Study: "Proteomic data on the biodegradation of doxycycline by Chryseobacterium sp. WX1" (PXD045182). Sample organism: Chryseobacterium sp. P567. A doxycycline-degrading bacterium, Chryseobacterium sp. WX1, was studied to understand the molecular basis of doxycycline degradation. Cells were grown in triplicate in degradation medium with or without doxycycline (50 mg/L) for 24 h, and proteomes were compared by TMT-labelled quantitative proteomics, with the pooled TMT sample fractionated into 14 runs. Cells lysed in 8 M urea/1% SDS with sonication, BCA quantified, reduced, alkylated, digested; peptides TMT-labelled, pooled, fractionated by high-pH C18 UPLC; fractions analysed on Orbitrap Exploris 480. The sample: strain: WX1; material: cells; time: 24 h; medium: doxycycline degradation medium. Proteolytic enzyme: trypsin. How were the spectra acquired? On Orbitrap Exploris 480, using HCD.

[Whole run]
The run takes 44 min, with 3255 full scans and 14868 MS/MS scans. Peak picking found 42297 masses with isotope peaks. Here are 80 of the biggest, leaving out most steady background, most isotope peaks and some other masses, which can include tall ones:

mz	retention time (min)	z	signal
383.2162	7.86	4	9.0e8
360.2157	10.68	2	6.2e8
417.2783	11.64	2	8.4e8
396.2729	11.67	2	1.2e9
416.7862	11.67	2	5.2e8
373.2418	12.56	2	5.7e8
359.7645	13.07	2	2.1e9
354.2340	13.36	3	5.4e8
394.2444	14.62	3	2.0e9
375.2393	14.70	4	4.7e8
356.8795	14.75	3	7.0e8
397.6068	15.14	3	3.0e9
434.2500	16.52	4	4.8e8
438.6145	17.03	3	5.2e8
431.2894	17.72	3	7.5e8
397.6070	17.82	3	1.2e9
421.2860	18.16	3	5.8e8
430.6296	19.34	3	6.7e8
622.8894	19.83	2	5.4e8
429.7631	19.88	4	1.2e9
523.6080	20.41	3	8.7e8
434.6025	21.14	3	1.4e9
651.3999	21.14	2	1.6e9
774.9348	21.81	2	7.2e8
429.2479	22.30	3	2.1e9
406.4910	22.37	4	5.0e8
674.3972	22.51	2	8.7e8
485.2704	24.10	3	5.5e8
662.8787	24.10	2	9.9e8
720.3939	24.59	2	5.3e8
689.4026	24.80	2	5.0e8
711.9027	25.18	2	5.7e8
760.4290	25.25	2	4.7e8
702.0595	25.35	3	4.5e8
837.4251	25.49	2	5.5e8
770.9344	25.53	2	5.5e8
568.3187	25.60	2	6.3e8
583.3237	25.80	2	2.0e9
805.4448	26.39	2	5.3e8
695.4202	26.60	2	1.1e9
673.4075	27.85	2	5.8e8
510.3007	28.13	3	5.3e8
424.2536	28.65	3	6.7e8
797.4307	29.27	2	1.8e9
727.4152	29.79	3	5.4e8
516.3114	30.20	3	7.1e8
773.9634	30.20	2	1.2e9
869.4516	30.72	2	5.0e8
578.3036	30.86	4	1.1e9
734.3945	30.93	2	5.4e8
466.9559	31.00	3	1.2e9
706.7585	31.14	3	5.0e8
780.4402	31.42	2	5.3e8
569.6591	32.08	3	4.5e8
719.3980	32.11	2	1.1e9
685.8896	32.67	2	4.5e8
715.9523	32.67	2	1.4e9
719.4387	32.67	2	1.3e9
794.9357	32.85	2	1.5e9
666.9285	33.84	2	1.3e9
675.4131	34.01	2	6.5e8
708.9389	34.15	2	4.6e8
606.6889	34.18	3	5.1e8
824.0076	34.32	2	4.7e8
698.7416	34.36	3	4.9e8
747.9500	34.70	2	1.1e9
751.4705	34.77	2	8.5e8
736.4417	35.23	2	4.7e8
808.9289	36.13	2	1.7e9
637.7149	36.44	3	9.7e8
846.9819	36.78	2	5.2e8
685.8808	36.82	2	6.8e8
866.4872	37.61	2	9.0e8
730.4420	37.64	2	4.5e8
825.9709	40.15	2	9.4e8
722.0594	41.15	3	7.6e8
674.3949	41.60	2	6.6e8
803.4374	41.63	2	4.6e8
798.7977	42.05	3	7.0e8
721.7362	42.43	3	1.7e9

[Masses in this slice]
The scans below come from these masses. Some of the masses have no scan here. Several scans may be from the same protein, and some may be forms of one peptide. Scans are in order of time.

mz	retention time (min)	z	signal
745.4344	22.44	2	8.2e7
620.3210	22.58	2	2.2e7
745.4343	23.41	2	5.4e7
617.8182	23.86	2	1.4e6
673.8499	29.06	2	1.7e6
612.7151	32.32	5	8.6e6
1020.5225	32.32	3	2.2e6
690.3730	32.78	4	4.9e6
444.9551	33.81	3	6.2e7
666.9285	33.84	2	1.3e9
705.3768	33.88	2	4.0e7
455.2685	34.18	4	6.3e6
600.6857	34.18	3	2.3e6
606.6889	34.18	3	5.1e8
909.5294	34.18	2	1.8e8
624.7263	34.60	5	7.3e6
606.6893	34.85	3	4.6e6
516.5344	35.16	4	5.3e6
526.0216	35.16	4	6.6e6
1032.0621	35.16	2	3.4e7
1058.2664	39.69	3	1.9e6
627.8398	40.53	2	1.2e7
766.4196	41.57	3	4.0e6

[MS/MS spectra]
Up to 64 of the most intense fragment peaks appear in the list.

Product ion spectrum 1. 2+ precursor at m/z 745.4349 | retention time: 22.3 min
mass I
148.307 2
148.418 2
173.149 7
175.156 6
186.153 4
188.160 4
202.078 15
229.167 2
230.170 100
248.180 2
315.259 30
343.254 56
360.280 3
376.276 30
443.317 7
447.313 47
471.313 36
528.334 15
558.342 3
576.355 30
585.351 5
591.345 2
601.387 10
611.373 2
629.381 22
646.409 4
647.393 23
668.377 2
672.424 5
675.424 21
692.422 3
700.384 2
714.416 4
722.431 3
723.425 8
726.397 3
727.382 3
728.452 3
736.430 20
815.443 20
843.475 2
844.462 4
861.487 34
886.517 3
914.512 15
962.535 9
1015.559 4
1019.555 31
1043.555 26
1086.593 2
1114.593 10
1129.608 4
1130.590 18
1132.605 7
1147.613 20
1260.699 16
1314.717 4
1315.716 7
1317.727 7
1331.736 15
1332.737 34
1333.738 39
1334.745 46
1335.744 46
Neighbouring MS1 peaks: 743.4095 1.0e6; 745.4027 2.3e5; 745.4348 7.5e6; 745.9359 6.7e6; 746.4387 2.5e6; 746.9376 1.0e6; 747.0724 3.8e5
Peptide matches:
1. (+229.16)-LQGTN(+0.98)AVEAK(+229.16) [0.98]
From: Succinate--CoA ligase [ADP-forming] subunit beta (sucC, A0A411DKH7, Chryseobacterium indologenes)
Ion assignments: 230.170 (whole tag), 315.259 (a1), 343.254 (b1), 376.276 (y1), 443.317 (a2), 447.313 (y2), 471.313 (b2), 528.334 (b3), 558.342 (y3-H2O), 576.355 (y3), 601.387 (a4), 611.373 (b4-H2O), 629.381 (b4), 675.424 (y4), 726.397 (b5-H2O), 727.382 (b5-NH3), 728.452 (y5-H2O), 736.430 (parent-H2O²⁺), 815.443 (b6), 843.475 (y6-H2O), 844.462 (y6-NH3), 861.487 (y6), 886.517 (a7), 914.512 (b7), 962.535 (y7), 1015.559 (a8), 1019.555 (y8), 1043.555 (b8), 1086.593 (a9), 1114.593 (b9), 1129.608 (y9-H2O), 1130.590 (y9-NH3), 1147.613 (y9)

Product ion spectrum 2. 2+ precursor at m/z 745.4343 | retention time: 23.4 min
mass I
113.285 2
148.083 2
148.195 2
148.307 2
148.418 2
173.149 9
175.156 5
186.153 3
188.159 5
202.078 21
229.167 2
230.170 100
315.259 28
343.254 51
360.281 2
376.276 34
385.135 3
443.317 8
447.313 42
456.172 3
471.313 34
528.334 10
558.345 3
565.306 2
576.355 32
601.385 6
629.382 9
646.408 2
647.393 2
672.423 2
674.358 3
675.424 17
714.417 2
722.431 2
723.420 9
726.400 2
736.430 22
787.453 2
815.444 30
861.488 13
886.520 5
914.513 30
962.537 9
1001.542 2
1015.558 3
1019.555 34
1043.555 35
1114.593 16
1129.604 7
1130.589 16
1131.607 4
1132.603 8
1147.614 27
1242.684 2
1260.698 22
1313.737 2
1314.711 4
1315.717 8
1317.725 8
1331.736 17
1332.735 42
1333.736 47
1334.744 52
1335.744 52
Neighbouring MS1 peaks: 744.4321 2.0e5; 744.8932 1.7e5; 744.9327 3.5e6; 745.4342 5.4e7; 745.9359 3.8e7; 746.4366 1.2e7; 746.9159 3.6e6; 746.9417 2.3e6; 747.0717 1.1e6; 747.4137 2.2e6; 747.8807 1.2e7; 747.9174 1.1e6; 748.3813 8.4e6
The same precursor as scan 1. Shared peaks include that scan's y1, y2, y3, y4, y6, y7, y8 and y9.
Peptide matches:
1. (+229.16)-LQGTN(+0.98)AVEAK(+229.16) [0.95]
From: Succinate--CoA ligase [ADP-forming] subunit beta (sucC, A0A411DKH7, Chryseobacterium indologenes)
Ion assignments: 230.170 (whole tag), 315.259 (a1), 343.254 (b1), 376.276 (y1), 443.317 (a2), 447.313 (y2), 471.313 (b2), 528.334 (b3), 558.345 (y3-H2O), 565.306 (y9-H2O²⁺), 576.355 (y3), 601.385 (a4), 629.382 (b4), 675.424 (y4), 726.400 (b5-H2O), 736.430 (parent-H2O²⁺), 787.453 (a6), 815.444 (b6), 861.488 (y6), 886.520 (a7), 914.513 (b7), 962.537 (y7), 1001.542 (y8-H2O), 1015.558 (a8), 1019.555 (y8), 1043.555 (b8), 1114.593 (b9), 1129.604 (y9-H2O), 1130.589 (y9-NH3), 1147.614 (y9)

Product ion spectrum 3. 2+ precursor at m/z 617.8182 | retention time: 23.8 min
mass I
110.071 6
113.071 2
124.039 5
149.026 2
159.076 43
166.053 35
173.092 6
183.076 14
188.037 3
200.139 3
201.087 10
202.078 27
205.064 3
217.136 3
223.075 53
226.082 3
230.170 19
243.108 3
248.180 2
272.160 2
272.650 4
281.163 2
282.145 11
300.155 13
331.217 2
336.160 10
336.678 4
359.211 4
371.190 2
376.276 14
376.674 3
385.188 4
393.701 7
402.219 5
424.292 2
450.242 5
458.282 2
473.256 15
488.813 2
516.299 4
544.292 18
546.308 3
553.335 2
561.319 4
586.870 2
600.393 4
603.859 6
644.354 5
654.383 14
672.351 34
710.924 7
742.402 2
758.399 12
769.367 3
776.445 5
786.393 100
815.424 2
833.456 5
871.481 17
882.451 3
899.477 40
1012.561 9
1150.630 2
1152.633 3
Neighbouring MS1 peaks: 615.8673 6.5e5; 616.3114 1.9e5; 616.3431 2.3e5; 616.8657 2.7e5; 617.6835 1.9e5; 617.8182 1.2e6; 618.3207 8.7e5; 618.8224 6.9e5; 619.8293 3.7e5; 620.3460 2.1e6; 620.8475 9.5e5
Peptide matches:
1. (+229.16)-ENAQNIIGM(+15.99) [0.99]
From: Succinate--CoA ligase [ADP-forming] subunit beta (sucC, A0A411DKH7, Chryseobacterium indologenes)
Ion assignments: 159.076 (y2-CH4SO), 166.053 (y1), 205.064 (y2-H2O), 223.075 (y2), 230.170 (whole tag), 243.108 (int(QN)), 272.160 (y3-CH4SO), 331.217 (a1), 336.160 (y3), 359.211 (b1), 473.256 (b2), 516.299 (a3), 544.292 (b3), 644.354 (a4), 672.351 (b4), 758.399 (a5), 769.367 (b5-NH3), 786.393 (b5), 871.481 (a6), 882.451 (b6-NH3), 899.477 (b6), 1012.561 (b7)

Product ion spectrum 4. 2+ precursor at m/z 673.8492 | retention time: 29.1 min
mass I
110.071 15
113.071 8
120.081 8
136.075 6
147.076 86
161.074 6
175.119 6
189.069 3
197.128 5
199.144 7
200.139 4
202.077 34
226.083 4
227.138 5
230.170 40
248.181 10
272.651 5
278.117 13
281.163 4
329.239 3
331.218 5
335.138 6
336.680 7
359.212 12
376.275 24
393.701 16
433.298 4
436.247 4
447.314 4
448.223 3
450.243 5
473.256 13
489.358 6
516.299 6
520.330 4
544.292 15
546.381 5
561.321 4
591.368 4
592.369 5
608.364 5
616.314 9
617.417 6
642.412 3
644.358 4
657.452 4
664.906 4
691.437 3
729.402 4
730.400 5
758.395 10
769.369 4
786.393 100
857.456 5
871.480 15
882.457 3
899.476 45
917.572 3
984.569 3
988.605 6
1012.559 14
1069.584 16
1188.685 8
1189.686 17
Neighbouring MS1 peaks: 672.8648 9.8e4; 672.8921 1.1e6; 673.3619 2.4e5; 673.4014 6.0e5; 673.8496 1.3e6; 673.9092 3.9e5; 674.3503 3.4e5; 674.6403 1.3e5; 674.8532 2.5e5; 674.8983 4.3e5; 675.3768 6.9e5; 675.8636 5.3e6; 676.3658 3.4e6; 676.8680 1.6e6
Relative to scan 3, this peptide measures about 112.06 Da heavier. Shared peaks include scan 3's b1, b2, b3, b5, b6 and b7. Shifted by that mass: scan 3's y1 to 278.117 (y2 here), y2 to 335.138 (y3 here), y3 to 448.223 (y4 here).
Peptide matches:
1. (+229.16)-ENAQNIIGMQ [0.99]
From: Succinate--CoA ligase [ADP-forming] subunit beta (sucC, A0A411DKH7, Chryseobacterium indologenes)
Ion assignments: 147.076 (y1), 161.074 (int(GM-CO)), 189.069 (int(GM)), 230.170 (whole tag), 278.117 (y2), 331.218 (a1), 335.138 (y3), 359.212 (b1), 448.223 (y4), 473.256 (b2), 516.299 (a3), 544.292 (b3), 758.395 (a5), 769.369 (b5-NH3), 786.393 (b5), 871.480 (a6), 882.457 (b6-NH3), 899.476 (b6), 984.569 (a7), 1012.559 (b7), 1069.584 (b8)

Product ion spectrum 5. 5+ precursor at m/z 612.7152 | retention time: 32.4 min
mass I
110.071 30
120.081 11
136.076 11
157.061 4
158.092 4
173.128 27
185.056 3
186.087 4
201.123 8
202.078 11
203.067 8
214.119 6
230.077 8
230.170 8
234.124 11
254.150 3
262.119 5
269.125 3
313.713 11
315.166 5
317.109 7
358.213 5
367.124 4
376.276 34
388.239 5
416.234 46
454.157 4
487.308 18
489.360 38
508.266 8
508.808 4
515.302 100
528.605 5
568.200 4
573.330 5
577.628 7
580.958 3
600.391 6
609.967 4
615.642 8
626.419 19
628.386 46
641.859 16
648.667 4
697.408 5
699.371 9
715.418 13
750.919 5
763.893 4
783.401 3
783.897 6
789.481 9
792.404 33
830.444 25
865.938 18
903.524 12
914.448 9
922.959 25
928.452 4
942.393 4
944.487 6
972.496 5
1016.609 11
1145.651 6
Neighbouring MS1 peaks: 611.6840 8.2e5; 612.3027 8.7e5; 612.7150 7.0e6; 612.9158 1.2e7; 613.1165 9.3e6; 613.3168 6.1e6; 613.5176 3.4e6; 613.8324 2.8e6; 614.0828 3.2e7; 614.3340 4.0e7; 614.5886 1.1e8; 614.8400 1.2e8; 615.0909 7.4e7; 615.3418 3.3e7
Peptide matches:
1. (+229.16)-GEVLSDNATVNFGEDHELNYHLK(+229.16) [0.99]
From: Large ribosomal subunit protein bL21 (rplU, A0A411DPG2, Chryseobacterium indologenes)
Ion assignments: 110.071 (Imm-H), 120.081 (Imm-F), 136.076 (Imm-Y), 158.092 (int(NA-CO)), 173.128 (int(LS-CO)), 185.056 (int(SD-H2O)), 186.087 (int(NA)), 201.123 (int(LS)), 203.067 (int(SD)), 214.119 (int(VN)), 230.077 (int(DN)), 230.170 (whole tag), 234.124 (int(NF-CO)), 262.119 (int(NF)), 313.713 (y3²⁺), 315.166 (int(TVN)), 317.109 (int(SDN)), 376.276 (y1), 388.239 (a2), 416.234 (b2), 487.308 (a3), 489.360 (y2), 508.808 (y6²⁺), 515.302 (b3), 528.605 (y11³⁺), 573.330 (y7²⁺), 577.628 (y12³⁺), 600.391 (a4), 615.642 (y13³⁺), 626.419 (y3), 628.386 (b4), 641.859 (y8²⁺), 648.667 (y14³⁺), 697.408 (b5-H2O), 699.371 (y9²⁺), 715.418 (b5), 763.893 (y10²⁺), 783.401 (y11-H2O²⁺), 783.897 (y11-NH3²⁺), 789.481 (y4), 792.404 (y11²⁺), 830.444 (b6), 865.938 (y12²⁺), 903.524 (y5), 914.448 (y13-NH3²⁺), 922.959 (y13²⁺), 944.487 (b7), 972.496 (y14²⁺), 1016.609 (y6), 1145.651 (y7)

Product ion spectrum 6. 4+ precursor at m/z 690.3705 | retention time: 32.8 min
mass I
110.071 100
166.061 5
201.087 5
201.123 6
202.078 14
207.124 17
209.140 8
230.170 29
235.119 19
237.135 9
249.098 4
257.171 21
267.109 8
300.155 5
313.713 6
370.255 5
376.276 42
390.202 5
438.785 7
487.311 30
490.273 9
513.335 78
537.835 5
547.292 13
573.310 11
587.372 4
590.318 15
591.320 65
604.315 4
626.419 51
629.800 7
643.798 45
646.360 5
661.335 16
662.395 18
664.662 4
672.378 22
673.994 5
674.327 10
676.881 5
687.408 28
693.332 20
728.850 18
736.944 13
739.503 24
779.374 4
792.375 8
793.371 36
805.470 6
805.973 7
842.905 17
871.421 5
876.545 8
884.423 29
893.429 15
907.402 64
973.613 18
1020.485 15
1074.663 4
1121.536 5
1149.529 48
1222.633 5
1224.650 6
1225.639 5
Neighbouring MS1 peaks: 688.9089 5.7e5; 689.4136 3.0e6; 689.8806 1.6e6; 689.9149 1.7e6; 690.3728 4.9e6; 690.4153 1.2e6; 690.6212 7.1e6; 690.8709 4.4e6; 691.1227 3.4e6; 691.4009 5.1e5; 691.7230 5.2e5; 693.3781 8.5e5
Peptide matches:
1. (+229.16)-STEGGMDIEHVAEVTPHLIHK(+229.16) [0.99]
From: Succinate--CoA ligase [ADP-forming] subunit beta (sucC, A0A411DKH7, Chryseobacterium indologenes)
Ion assignments: 110.071 (Imm-H), 201.087 (int(AE)), 201.123 (int(VT)), 207.124 (int(PH-CO)), 209.140 (int(HV-CO)), 230.170 (whole tag), 235.119 (int(PH)), 237.135 (int(HV)), 249.098 (int(EH-H2O)), 257.171 (y2²⁺), 267.109 (int(EH)), 300.155 (int(VAE)), 313.713 (y3²⁺), 370.255 (y4²⁺), 376.276 (y1), 438.785 (y5²⁺), 487.311 (y6²⁺), 513.335 (y2), 537.835 (y7²⁺), 547.292 (b3), 587.372 (y8²⁺), 604.315 (b4), 626.419 (y3), 643.798 (b10²⁺), 661.335 (b5), 673.994 (b17³⁺), 674.327 (b17³⁺ M+1), 687.408 (y10²⁺), 693.332 (b11²⁺), 728.850 (b12²⁺), 736.944 (y11²⁺), 739.503 (y4), 792.375 (b6), 793.371 (b13²⁺), 805.470 (y12²⁺), 805.973 (y12²⁺ M+1), 842.905 (b14²⁺), 884.423 (b15-H2O²⁺), 893.429 (b15²⁺), 907.402 (b7), 973.613 (y6), 1020.485 (b8), 1074.663 (y7), 1121.536 (a9), 1149.529 (b9)

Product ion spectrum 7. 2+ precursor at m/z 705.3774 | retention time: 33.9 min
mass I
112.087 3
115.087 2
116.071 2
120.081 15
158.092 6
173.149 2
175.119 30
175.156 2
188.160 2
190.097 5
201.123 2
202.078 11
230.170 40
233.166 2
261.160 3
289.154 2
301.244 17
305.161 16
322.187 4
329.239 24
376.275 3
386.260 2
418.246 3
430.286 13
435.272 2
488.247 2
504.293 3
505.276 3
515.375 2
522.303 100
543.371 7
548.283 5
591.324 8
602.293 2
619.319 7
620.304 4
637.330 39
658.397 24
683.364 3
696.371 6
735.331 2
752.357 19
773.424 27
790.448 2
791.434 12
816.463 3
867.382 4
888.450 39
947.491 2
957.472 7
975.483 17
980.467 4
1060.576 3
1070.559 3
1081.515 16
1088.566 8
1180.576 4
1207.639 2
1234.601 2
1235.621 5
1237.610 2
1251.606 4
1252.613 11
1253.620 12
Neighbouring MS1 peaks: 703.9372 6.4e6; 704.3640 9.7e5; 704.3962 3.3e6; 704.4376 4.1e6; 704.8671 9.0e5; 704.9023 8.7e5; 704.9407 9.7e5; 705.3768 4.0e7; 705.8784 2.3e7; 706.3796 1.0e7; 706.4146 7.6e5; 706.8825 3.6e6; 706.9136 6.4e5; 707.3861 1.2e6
Peptide matches:
1. (+229.16)-VTLDDN(+0.98)SLFR [0.99]
From: Succinate--CoA ligase [ADP-forming] subunit beta (sucC, A0A411DKH7, Chryseobacterium indologenes)
Ion assignments: 112.087 (Imm-R-NH3), 120.081 (Imm-F), 158.092 (y1-NH3), 175.119 (y1), 201.123 (int(SL)), 230.170 (whole tag), 233.166 (int(LF-CO)), 261.160 (int(LF)), 301.244 (a1), 305.161 (y2-NH3), 322.187 (y2), 329.239 (b1), 418.246 (y3-NH3), 430.286 (b2), 435.272 (y3), 504.293 (y4-H2O), 505.276 (y4-NH3), 515.375 (a3), 522.303 (y4), 543.371 (b3), 619.319 (y5-H2O), 620.304 (y5-NH3), 637.330 (y5), 658.397 (b4), 696.371 (parent-H2O²⁺), 735.331 (y6-NH3), 752.357 (y6), 773.424 (b5), 867.382 (y7), 888.450 (b6), 947.491 (a7), 957.472 (b7-H2O), 975.483 (b7), 980.467 (y8), 1060.576 (a8), 1070.559 (b8-H2O), 1081.515 (y9), 1088.566 (b8)

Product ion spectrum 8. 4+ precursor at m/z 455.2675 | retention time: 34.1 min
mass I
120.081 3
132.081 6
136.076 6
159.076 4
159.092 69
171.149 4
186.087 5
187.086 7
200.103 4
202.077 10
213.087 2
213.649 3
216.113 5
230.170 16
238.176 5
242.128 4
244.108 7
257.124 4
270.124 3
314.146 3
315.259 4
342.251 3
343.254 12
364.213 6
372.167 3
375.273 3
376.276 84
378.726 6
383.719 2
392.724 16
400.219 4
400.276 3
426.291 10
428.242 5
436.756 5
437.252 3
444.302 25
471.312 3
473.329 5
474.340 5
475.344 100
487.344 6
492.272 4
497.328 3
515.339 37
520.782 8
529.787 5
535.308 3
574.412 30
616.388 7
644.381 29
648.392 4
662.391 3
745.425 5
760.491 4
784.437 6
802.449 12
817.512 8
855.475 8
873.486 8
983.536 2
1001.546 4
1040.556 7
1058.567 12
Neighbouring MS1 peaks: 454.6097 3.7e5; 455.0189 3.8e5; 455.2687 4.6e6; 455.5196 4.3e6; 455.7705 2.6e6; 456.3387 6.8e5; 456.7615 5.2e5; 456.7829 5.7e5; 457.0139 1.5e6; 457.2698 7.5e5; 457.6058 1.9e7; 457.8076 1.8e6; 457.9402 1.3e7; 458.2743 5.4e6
Peptide matches:
1. (+229.16)-LTAETGAQGWVVK(+229.16) [0.99]
From: Succinate--CoA ligase [ADP-forming] subunit beta (sucC, A0A411DKH7, Chryseobacterium indologenes)
Ion assignments: 159.076 (int(TG)), 159.092 (Imm-W), 186.087 (int(QG)), 200.103 (int(AQ)), 216.113 (int(GW-CO)), 230.170 (whole tag), 238.176 (y2²⁺), 244.108 (int(GW)), 257.124 (int(GAQ)), 314.146 (int(GAQG)), 315.259 (a1), 343.254 (b1), 372.167 (int(QGW)), 376.276 (y1), 426.291 (b2-H2O), 444.302 (b2), 475.344 (y2), 487.344 (a3), 497.328 (b3-H2O), 515.339 (b3), 574.412 (y3), 616.388 (a4), 644.381 (b4), 745.425 (b5), 760.491 (y4), 784.437 (b6-H2O), 802.449 (b6), 817.512 (y5), 855.475 (b7-H2O), 873.486 (b7), 983.536 (b8-H2O), 1001.546 (b8), 1040.556 (b9-H2O), 1058.567 (b9)

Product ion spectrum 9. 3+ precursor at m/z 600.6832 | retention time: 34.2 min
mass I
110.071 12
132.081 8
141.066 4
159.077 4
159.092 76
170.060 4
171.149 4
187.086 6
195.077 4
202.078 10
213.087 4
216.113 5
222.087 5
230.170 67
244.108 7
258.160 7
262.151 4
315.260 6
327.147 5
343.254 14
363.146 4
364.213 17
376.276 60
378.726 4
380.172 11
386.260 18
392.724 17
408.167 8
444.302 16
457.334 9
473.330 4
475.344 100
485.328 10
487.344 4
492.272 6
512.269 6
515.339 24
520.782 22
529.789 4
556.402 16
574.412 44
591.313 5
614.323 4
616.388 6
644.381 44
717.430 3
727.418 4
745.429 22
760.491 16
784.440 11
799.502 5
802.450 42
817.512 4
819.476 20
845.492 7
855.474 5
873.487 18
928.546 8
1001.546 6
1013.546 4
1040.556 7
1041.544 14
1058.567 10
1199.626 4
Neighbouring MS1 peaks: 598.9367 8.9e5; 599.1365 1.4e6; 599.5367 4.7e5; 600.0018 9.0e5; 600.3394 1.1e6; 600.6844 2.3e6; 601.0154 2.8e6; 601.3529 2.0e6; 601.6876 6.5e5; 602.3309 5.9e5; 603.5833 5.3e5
Peptide matches: none found

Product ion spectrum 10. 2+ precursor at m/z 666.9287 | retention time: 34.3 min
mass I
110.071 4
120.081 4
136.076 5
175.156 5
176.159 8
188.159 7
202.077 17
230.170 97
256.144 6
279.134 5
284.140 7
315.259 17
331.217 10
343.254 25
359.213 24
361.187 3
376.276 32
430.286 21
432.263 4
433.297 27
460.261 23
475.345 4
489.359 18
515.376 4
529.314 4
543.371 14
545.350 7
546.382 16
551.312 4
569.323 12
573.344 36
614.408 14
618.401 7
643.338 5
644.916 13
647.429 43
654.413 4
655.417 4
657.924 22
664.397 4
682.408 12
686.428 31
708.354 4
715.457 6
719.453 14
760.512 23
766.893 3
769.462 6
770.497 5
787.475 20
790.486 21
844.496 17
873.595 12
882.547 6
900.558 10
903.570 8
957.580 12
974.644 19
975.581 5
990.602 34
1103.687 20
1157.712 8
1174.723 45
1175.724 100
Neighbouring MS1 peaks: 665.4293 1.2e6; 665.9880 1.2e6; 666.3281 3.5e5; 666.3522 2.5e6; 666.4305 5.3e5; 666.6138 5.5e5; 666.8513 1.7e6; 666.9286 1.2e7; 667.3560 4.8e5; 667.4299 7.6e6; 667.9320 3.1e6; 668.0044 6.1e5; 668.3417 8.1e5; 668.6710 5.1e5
Peptide matches:
1. (+229.16)-ETLITLGK(+229.16) [0.99]
From: Large ribosomal subunit protein bL21 (rplU, A0A411DPG2, Chryseobacterium indologenes)
Ion assignments: 230.170 (whole tag), 331.217 (a1), 359.213 (b1), 376.276 (y1), 432.263 (a2), 433.297 (y2), 460.261 (b2), 545.350 (a3), 546.382 (y3), 573.344 (b3), 647.429 (y4), 657.924 (parent-H2O²⁺), 686.428 (b4), 760.512 (y5), 769.462 (b5-H2O), 787.475 (b5), 873.595 (y6), 882.547 (b6-H2O), 900.558 (b6), 957.580 (b7), 974.644 (y7)

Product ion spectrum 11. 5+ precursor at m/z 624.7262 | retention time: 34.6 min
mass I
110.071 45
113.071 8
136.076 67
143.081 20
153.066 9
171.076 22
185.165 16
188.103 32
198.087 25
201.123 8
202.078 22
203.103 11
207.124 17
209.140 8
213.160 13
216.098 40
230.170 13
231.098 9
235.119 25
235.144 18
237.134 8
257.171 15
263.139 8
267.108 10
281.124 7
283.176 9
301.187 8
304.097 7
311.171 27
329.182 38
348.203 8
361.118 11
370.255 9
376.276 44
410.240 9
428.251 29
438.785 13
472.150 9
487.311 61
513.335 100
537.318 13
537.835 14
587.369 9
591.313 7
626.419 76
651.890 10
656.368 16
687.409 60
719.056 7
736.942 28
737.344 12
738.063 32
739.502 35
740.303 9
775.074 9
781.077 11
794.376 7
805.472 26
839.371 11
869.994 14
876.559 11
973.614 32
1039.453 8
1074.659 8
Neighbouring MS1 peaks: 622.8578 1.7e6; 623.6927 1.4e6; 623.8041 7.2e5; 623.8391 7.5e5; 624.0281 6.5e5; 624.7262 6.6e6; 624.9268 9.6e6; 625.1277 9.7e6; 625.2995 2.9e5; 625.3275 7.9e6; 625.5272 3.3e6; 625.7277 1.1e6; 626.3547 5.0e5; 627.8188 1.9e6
Relative to scan 6, the neutral mass is about 361.14 Da heavier. Shared peaks include scan 6's y6, y6²⁺, y7, y7²⁺, y8²⁺, y10²⁺, y11²⁺ and y12²⁺. Moved by the same mass, divided by the ion's charge: scan 6's b17³⁺ to 794.376 (b22³⁺ here).
Peptide matches:
1. NTIVYSTEGGMDIEHVAEVTPHLIHK(+229.16) [0.99]
From: Succinate--CoA ligase [ADP-forming] subunit beta (sucC, A0A411DKH7, Chryseobacterium indologenes)
Ion assignments: 110.071 (Imm-H), 136.076 (Imm-Y), 185.165 (int(IV-CO)), 188.103 (a2), 198.087 (b2-H2O), 201.123 (int(VT)), 203.103 (int(TE-CO)), 207.124 (int(PH-CO)), 209.140 (int(HV-CO)), 213.160 (int(IV)), 216.098 (b2), 230.170 (whole tag), 231.098 (int(TE)), 235.119 (int(PH)), 235.144 (int(VY-CO)), 237.134 (int(HV)), 257.171 (y2²⁺), 263.139 (int(VY)), 267.108 (int(EH)), 301.187 (a3), 304.097 (int(GMD)), 311.171 (b3-H2O), 329.182 (b3), 348.203 (int(PHL)), 361.118 (int(GGMD)), 370.255 (y4²⁺), 376.276 (y1), 410.240 (b4-H2O), 428.251 (b4), 438.785 (y5²⁺), 487.311 (y6²⁺), 513.335 (y2), 537.318 (y12³⁺), 537.835 (y7²⁺), 587.369 (y8²⁺), 591.313 (b5), 626.419 (y3), 651.890 (y9²⁺), 656.368 (y15³⁺), 687.409 (y10²⁺), 719.056 (y17³⁺), 736.942 (y11²⁺), 738.063 (y18³⁺), 739.502 (y4), 781.077 (y19³⁺), 794.376 (b22³⁺), 805.472 (y12²⁺), 869.994 (y13²⁺), 876.559 (y5), 973.614 (y6), 1074.659 (y7)

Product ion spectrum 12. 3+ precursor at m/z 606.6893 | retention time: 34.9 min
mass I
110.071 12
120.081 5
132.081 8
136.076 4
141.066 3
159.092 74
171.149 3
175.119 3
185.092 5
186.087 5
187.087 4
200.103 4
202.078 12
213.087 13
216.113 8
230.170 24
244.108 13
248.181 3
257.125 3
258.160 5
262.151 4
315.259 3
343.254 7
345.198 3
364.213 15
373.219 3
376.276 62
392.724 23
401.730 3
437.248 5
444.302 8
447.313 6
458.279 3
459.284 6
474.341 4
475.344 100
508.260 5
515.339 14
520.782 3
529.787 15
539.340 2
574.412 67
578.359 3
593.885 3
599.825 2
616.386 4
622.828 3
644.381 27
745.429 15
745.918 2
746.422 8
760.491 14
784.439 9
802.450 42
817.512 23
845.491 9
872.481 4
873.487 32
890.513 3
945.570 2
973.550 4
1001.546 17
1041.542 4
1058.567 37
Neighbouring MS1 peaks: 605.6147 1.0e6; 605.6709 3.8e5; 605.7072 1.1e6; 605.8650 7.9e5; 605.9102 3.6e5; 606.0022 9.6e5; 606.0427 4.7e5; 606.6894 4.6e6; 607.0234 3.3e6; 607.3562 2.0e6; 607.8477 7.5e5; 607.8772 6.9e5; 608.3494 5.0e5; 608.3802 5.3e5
The same neutral mass as scan 8, at another charge. Shared peaks include that scan's b7, b8, b9, y1, y2, y3, y4 and y5.
Peptide matches:
1. (+229.16)-LTAETGAQGWVVK(+229.16) [0.99]
From: Succinate--CoA ligase [ADP-forming] subunit beta (sucC, A0A411DKH7, Chryseobacterium indologenes)
Ion assignments: 159.092 (Imm-W), 186.087 (int(QG)), 200.103 (int(AQ)), 216.113 (int(GW-CO)), 230.170 (whole tag), 244.108 (int(GW)), 257.125 (int(GAQ)), 315.259 (a1), 343.254 (b1), 376.276 (y1), 444.302 (b2), 475.344 (y2), 515.339 (b3), 574.412 (y3), 616.386 (a4), 644.381 (b4), 745.429 (b5), 760.491 (y4), 784.439 (b6-H2O), 802.450 (b6), 817.512 (y5), 845.491 (a7), 873.487 (b7), 945.570 (y6), 973.550 (a8), 1001.546 (b8), 1041.542 (b9-NH3), 1058.567 (b9)

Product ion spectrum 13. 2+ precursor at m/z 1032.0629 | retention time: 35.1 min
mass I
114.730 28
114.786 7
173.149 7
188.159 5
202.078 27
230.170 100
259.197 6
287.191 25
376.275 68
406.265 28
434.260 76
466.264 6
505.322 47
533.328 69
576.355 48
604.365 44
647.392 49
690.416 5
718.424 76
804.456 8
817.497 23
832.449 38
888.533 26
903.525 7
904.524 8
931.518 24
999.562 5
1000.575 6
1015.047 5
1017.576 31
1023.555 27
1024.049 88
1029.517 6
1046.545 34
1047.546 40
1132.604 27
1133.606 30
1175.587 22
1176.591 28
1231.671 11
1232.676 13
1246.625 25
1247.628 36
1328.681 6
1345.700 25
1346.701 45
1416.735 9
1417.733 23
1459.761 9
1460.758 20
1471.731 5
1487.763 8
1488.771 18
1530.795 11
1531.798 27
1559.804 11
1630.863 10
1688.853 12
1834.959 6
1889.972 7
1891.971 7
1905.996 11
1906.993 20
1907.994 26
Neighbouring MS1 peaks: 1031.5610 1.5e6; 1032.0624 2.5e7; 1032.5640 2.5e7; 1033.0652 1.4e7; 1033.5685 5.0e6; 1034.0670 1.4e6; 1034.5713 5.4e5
Peptide matches:
1. (+229.16)-GFVANNVDEAVAAAEK(+229.16) [0.99]
From: Succinate--CoA ligase [ADP-forming] subunit beta (sucC, A0A411DKH7, Chryseobacterium indologenes)
Ion assignments: 230.170 (whole tag), 259.197 (a1), 287.191 (b1), 376.275 (y1), 406.265 (a2), 434.260 (b2), 505.322 (y2), 533.328 (b3), 576.355 (y3), 604.365 (b4), 647.392 (y4), 718.424 (y5), 804.456 (a6), 817.497 (y6), 832.449 (b6), 888.533 (y7), 903.525 (a7), 931.518 (b7), 999.562 (y8-H2O), 1017.576 (y8), 1023.555 (parent-NH3²⁺), 1029.517 (b8-NH3), 1046.545 (b8), 1047.546 (b8 M+1), 1132.604 (y9), 1133.606 (y9 M+1), 1175.587 (b9), 1176.591 (b9 M+1), 1231.671 (y10), 1232.676 (y10 M+1), 1246.625 (b10), 1247.628 (b10 M+1), 1345.700 (b11), 1416.735 (b12), 1459.761 (y12), 1487.763 (b13), 1530.795 (y13)

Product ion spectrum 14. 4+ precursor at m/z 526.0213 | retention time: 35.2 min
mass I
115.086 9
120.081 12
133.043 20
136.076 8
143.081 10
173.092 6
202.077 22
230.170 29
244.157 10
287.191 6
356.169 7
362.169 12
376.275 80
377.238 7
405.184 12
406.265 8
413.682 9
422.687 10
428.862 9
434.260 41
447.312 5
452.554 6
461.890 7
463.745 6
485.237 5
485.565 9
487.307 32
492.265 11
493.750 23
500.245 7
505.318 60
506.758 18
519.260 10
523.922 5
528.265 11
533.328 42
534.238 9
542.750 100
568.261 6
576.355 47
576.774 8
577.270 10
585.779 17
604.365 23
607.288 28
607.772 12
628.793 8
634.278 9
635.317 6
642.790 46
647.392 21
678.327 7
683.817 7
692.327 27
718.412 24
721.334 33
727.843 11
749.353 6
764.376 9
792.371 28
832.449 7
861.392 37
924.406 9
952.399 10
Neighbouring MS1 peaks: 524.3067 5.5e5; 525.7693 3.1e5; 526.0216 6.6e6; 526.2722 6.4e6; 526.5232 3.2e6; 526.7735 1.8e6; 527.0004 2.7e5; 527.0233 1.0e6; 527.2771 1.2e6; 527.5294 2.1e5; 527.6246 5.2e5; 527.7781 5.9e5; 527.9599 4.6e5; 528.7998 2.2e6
Peptide matches: not identified

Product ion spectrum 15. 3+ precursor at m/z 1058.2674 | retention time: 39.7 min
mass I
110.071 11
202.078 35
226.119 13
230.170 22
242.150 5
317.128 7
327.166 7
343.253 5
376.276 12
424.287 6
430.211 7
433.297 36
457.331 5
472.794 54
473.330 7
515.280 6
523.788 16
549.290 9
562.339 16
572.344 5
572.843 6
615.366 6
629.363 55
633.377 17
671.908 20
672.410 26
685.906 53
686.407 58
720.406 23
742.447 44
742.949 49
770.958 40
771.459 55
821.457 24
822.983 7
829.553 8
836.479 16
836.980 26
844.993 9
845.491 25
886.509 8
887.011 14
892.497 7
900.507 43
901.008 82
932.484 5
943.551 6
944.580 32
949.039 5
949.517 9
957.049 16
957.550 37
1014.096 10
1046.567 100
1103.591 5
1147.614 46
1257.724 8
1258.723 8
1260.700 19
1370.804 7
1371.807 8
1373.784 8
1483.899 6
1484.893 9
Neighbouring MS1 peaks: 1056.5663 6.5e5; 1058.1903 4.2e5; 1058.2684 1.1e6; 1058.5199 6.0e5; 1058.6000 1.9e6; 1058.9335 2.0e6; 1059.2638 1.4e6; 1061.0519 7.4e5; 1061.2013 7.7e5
Peptide matches:
1. (+229.16)-LK(+229.16)EN(+0.98)AQNIIGMQLITPQTSAEGK(+229.16) [0.99]
From: Succinate--CoA ligase [ADP-forming] subunit beta (sucC, A0A411DKH7, Chryseobacterium indologenes)
Ion assignments: 226.119 (int(PQ)), 230.170 (whole tag), 242.150 (int(QL)), 317.128 (int(GMQ)), 327.166 (int(TPQ)), 343.253 (b1), 376.276 (y1), 430.211 (int(IGMQ)), 433.297 (y2), 472.794 (b4²⁺), 523.788 (y8²⁺), 562.339 (y3), 572.344 (b6²⁺), 572.843 (b6²⁺ M+1), 615.366 (y4-H2O), 629.363 (b7²⁺), 633.377 (y4), 685.906 (b8²⁺), 686.407 (b8²⁺ M+1), 720.406 (y5), 742.447 (b9²⁺), 742.949 (b9²⁺ M+1), 770.958 (b10²⁺), 771.459 (b10²⁺ M+1), 821.457 (y6), 829.553 (b3), 836.479 (b11²⁺), 836.980 (b11²⁺ M+1), 900.507 (b12²⁺), 901.008 (b12²⁺ M+1), 932.484 (y7-NH3), 944.580 (b4), 949.517 (y7), 957.049 (b13²⁺), 957.550 (b13²⁺ M+1), 1046.567 (y8), 1147.614 (y9), 1257.724 (b7), 1258.723 (b7 M+1), 1260.700 (y10), 1370.804 (b8), 1371.807 (b8 M+1), 1373.784 (y11), 1483.899 (b9), 1484.893 (b9 M+1)

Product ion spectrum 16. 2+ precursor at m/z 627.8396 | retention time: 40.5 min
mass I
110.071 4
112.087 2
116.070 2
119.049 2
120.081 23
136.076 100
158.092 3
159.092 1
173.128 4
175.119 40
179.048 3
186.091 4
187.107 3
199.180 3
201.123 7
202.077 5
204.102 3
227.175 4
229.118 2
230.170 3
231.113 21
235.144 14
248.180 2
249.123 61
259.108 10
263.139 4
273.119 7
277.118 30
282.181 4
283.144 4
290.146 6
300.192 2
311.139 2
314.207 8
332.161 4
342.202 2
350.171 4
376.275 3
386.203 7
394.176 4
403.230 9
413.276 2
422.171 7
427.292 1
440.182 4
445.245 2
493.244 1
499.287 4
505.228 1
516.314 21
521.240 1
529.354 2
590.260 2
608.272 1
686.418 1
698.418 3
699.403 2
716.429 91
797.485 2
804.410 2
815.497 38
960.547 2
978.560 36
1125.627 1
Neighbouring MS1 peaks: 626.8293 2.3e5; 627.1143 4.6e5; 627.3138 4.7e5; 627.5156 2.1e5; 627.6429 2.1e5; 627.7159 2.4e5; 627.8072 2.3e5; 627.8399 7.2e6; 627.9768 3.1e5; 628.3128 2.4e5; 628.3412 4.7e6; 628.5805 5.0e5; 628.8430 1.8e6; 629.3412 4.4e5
Peptide matches:
1. EFYVSILLDR [0.99]
From: Succinate--CoA ligase [ADP-forming] subunit beta (sucC, A0A411DKH7, Chryseobacterium indologenes)
Ion assignments: 112.087 (Imm-R-NH3), 120.081 (Imm-F), 136.076 (Imm-Y), 158.092 (y1-NH3), 173.128 (int(SI-CO)), 175.119 (y1), 187.107 (int(VS)), 199.180 (int(IL-CO)), 201.123 (int(SI)), 227.175 (int(IL)), 229.118 (int(LD)), 235.144 (int(YV-CO)), 249.123 (a2), 259.108 (b2-H2O), 263.139 (int(YV)), 273.119 (y2-NH3), 277.118 (b2), 282.181 (int(VSI-H2O)), 283.144 (int(FY-CO)), 290.146 (y2), 300.192 (int(VSI)), 311.139 (int(FY)), 314.207 (int(SIL)), 332.161 (int(YVS-H2O)), 342.202 (int(LLD)), 350.171 (int(YVS)), 386.203 (y3-NH3), 403.230 (y3), 413.276 (int(VSIL)), 422.171 (b3-H2O), 427.292 (int(SILL)), 440.182 (b3), 499.287 (y4-NH3), 516.314 (y4), 521.240 (b4-H2O), 608.272 (b5-H2O), 698.418 (y6-H2O), 699.403 (y6-NH3), 716.429 (y6), 797.485 (y7-H2O), 815.497 (y7), 960.547 (y8-H2O), 978.560 (y8), 1125.627 (y9)

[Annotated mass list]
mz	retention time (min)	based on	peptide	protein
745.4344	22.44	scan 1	(+229.16)-LQGTN(+0.98)AVEAK(+229.16)	sucC
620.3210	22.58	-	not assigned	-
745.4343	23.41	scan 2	(+229.16)-LQGTN(+0.98)AVEAK(+229.16)	sucC
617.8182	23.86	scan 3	(+229.16)-ENAQNIIGM(+15.99)	sucC
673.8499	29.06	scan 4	(+229.16)-ENAQNIIGMQ	sucC
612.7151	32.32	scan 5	(+229.16)-GEVLSDNATVNFGEDHELNYHLK(+229.16)	rplU
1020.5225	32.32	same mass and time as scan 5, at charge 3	(+229.16)-GEVLSDNATVNFGEDHELNYHLK(+229.16)	rplU
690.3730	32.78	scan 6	(+229.16)-STEGGMDIEHVAEVTPHLIHK(+229.16)	sucC
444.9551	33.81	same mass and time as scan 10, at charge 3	(+229.16)-ETLITLGK(+229.16)	rplU
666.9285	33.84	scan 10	(+229.16)-ETLITLGK(+229.16)	rplU
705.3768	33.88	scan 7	(+229.16)-VTLDDN(+0.98)SLFR	sucC
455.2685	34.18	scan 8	(+229.16)-LTAETGAQGWVVK(+229.16)	sucC
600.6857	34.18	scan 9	not assigned	-
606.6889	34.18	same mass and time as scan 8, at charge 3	(+229.16)-LTAETGAQGWVVK(+229.16)	sucC
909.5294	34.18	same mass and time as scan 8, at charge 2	(+229.16)-LTAETGAQGWVVK(+229.16)	sucC
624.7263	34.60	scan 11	NTIVYSTEGGMDIEHVAEVTPHLIHK(+229.16)	sucC
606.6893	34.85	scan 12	(+229.16)-LTAETGAQGWVVK(+229.16)	sucC
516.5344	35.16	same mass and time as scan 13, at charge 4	(+229.16)-GFVANNVDEAVAAAEK(+229.16)	sucC
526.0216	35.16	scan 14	not assigned	-
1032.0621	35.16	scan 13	(+229.16)-GFVANNVDEAVAAAEK(+229.16)	sucC
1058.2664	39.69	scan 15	(+229.16)-LK(+229.16)EN(+0.98)AQNIIGMQLITPQTSAEGK(+229.16)	sucC
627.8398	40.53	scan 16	EFYVSILLDR	sucC
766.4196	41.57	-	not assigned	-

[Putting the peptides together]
- Scans 1, 2, 3, 4, 6, 7, 8, 11, 12, 13, 15 and 16: 10 peptides of Succinate--CoA ligase [ADP-forming] subunit beta (sucC, A0A411DKH7, Chryseobacterium indologenes). These scans cover residues 22-50, 73-95, 116-125, 130-155, 225-234 and 359-368 of its 396 residues.
- Scans 5 and 10: 2 peptides of Large ribosomal subunit protein bL21 (rplU, A0A411DPG2, Chryseobacterium indologenes). These scans cover residues 119-141 and 153-160 of its 192 residues.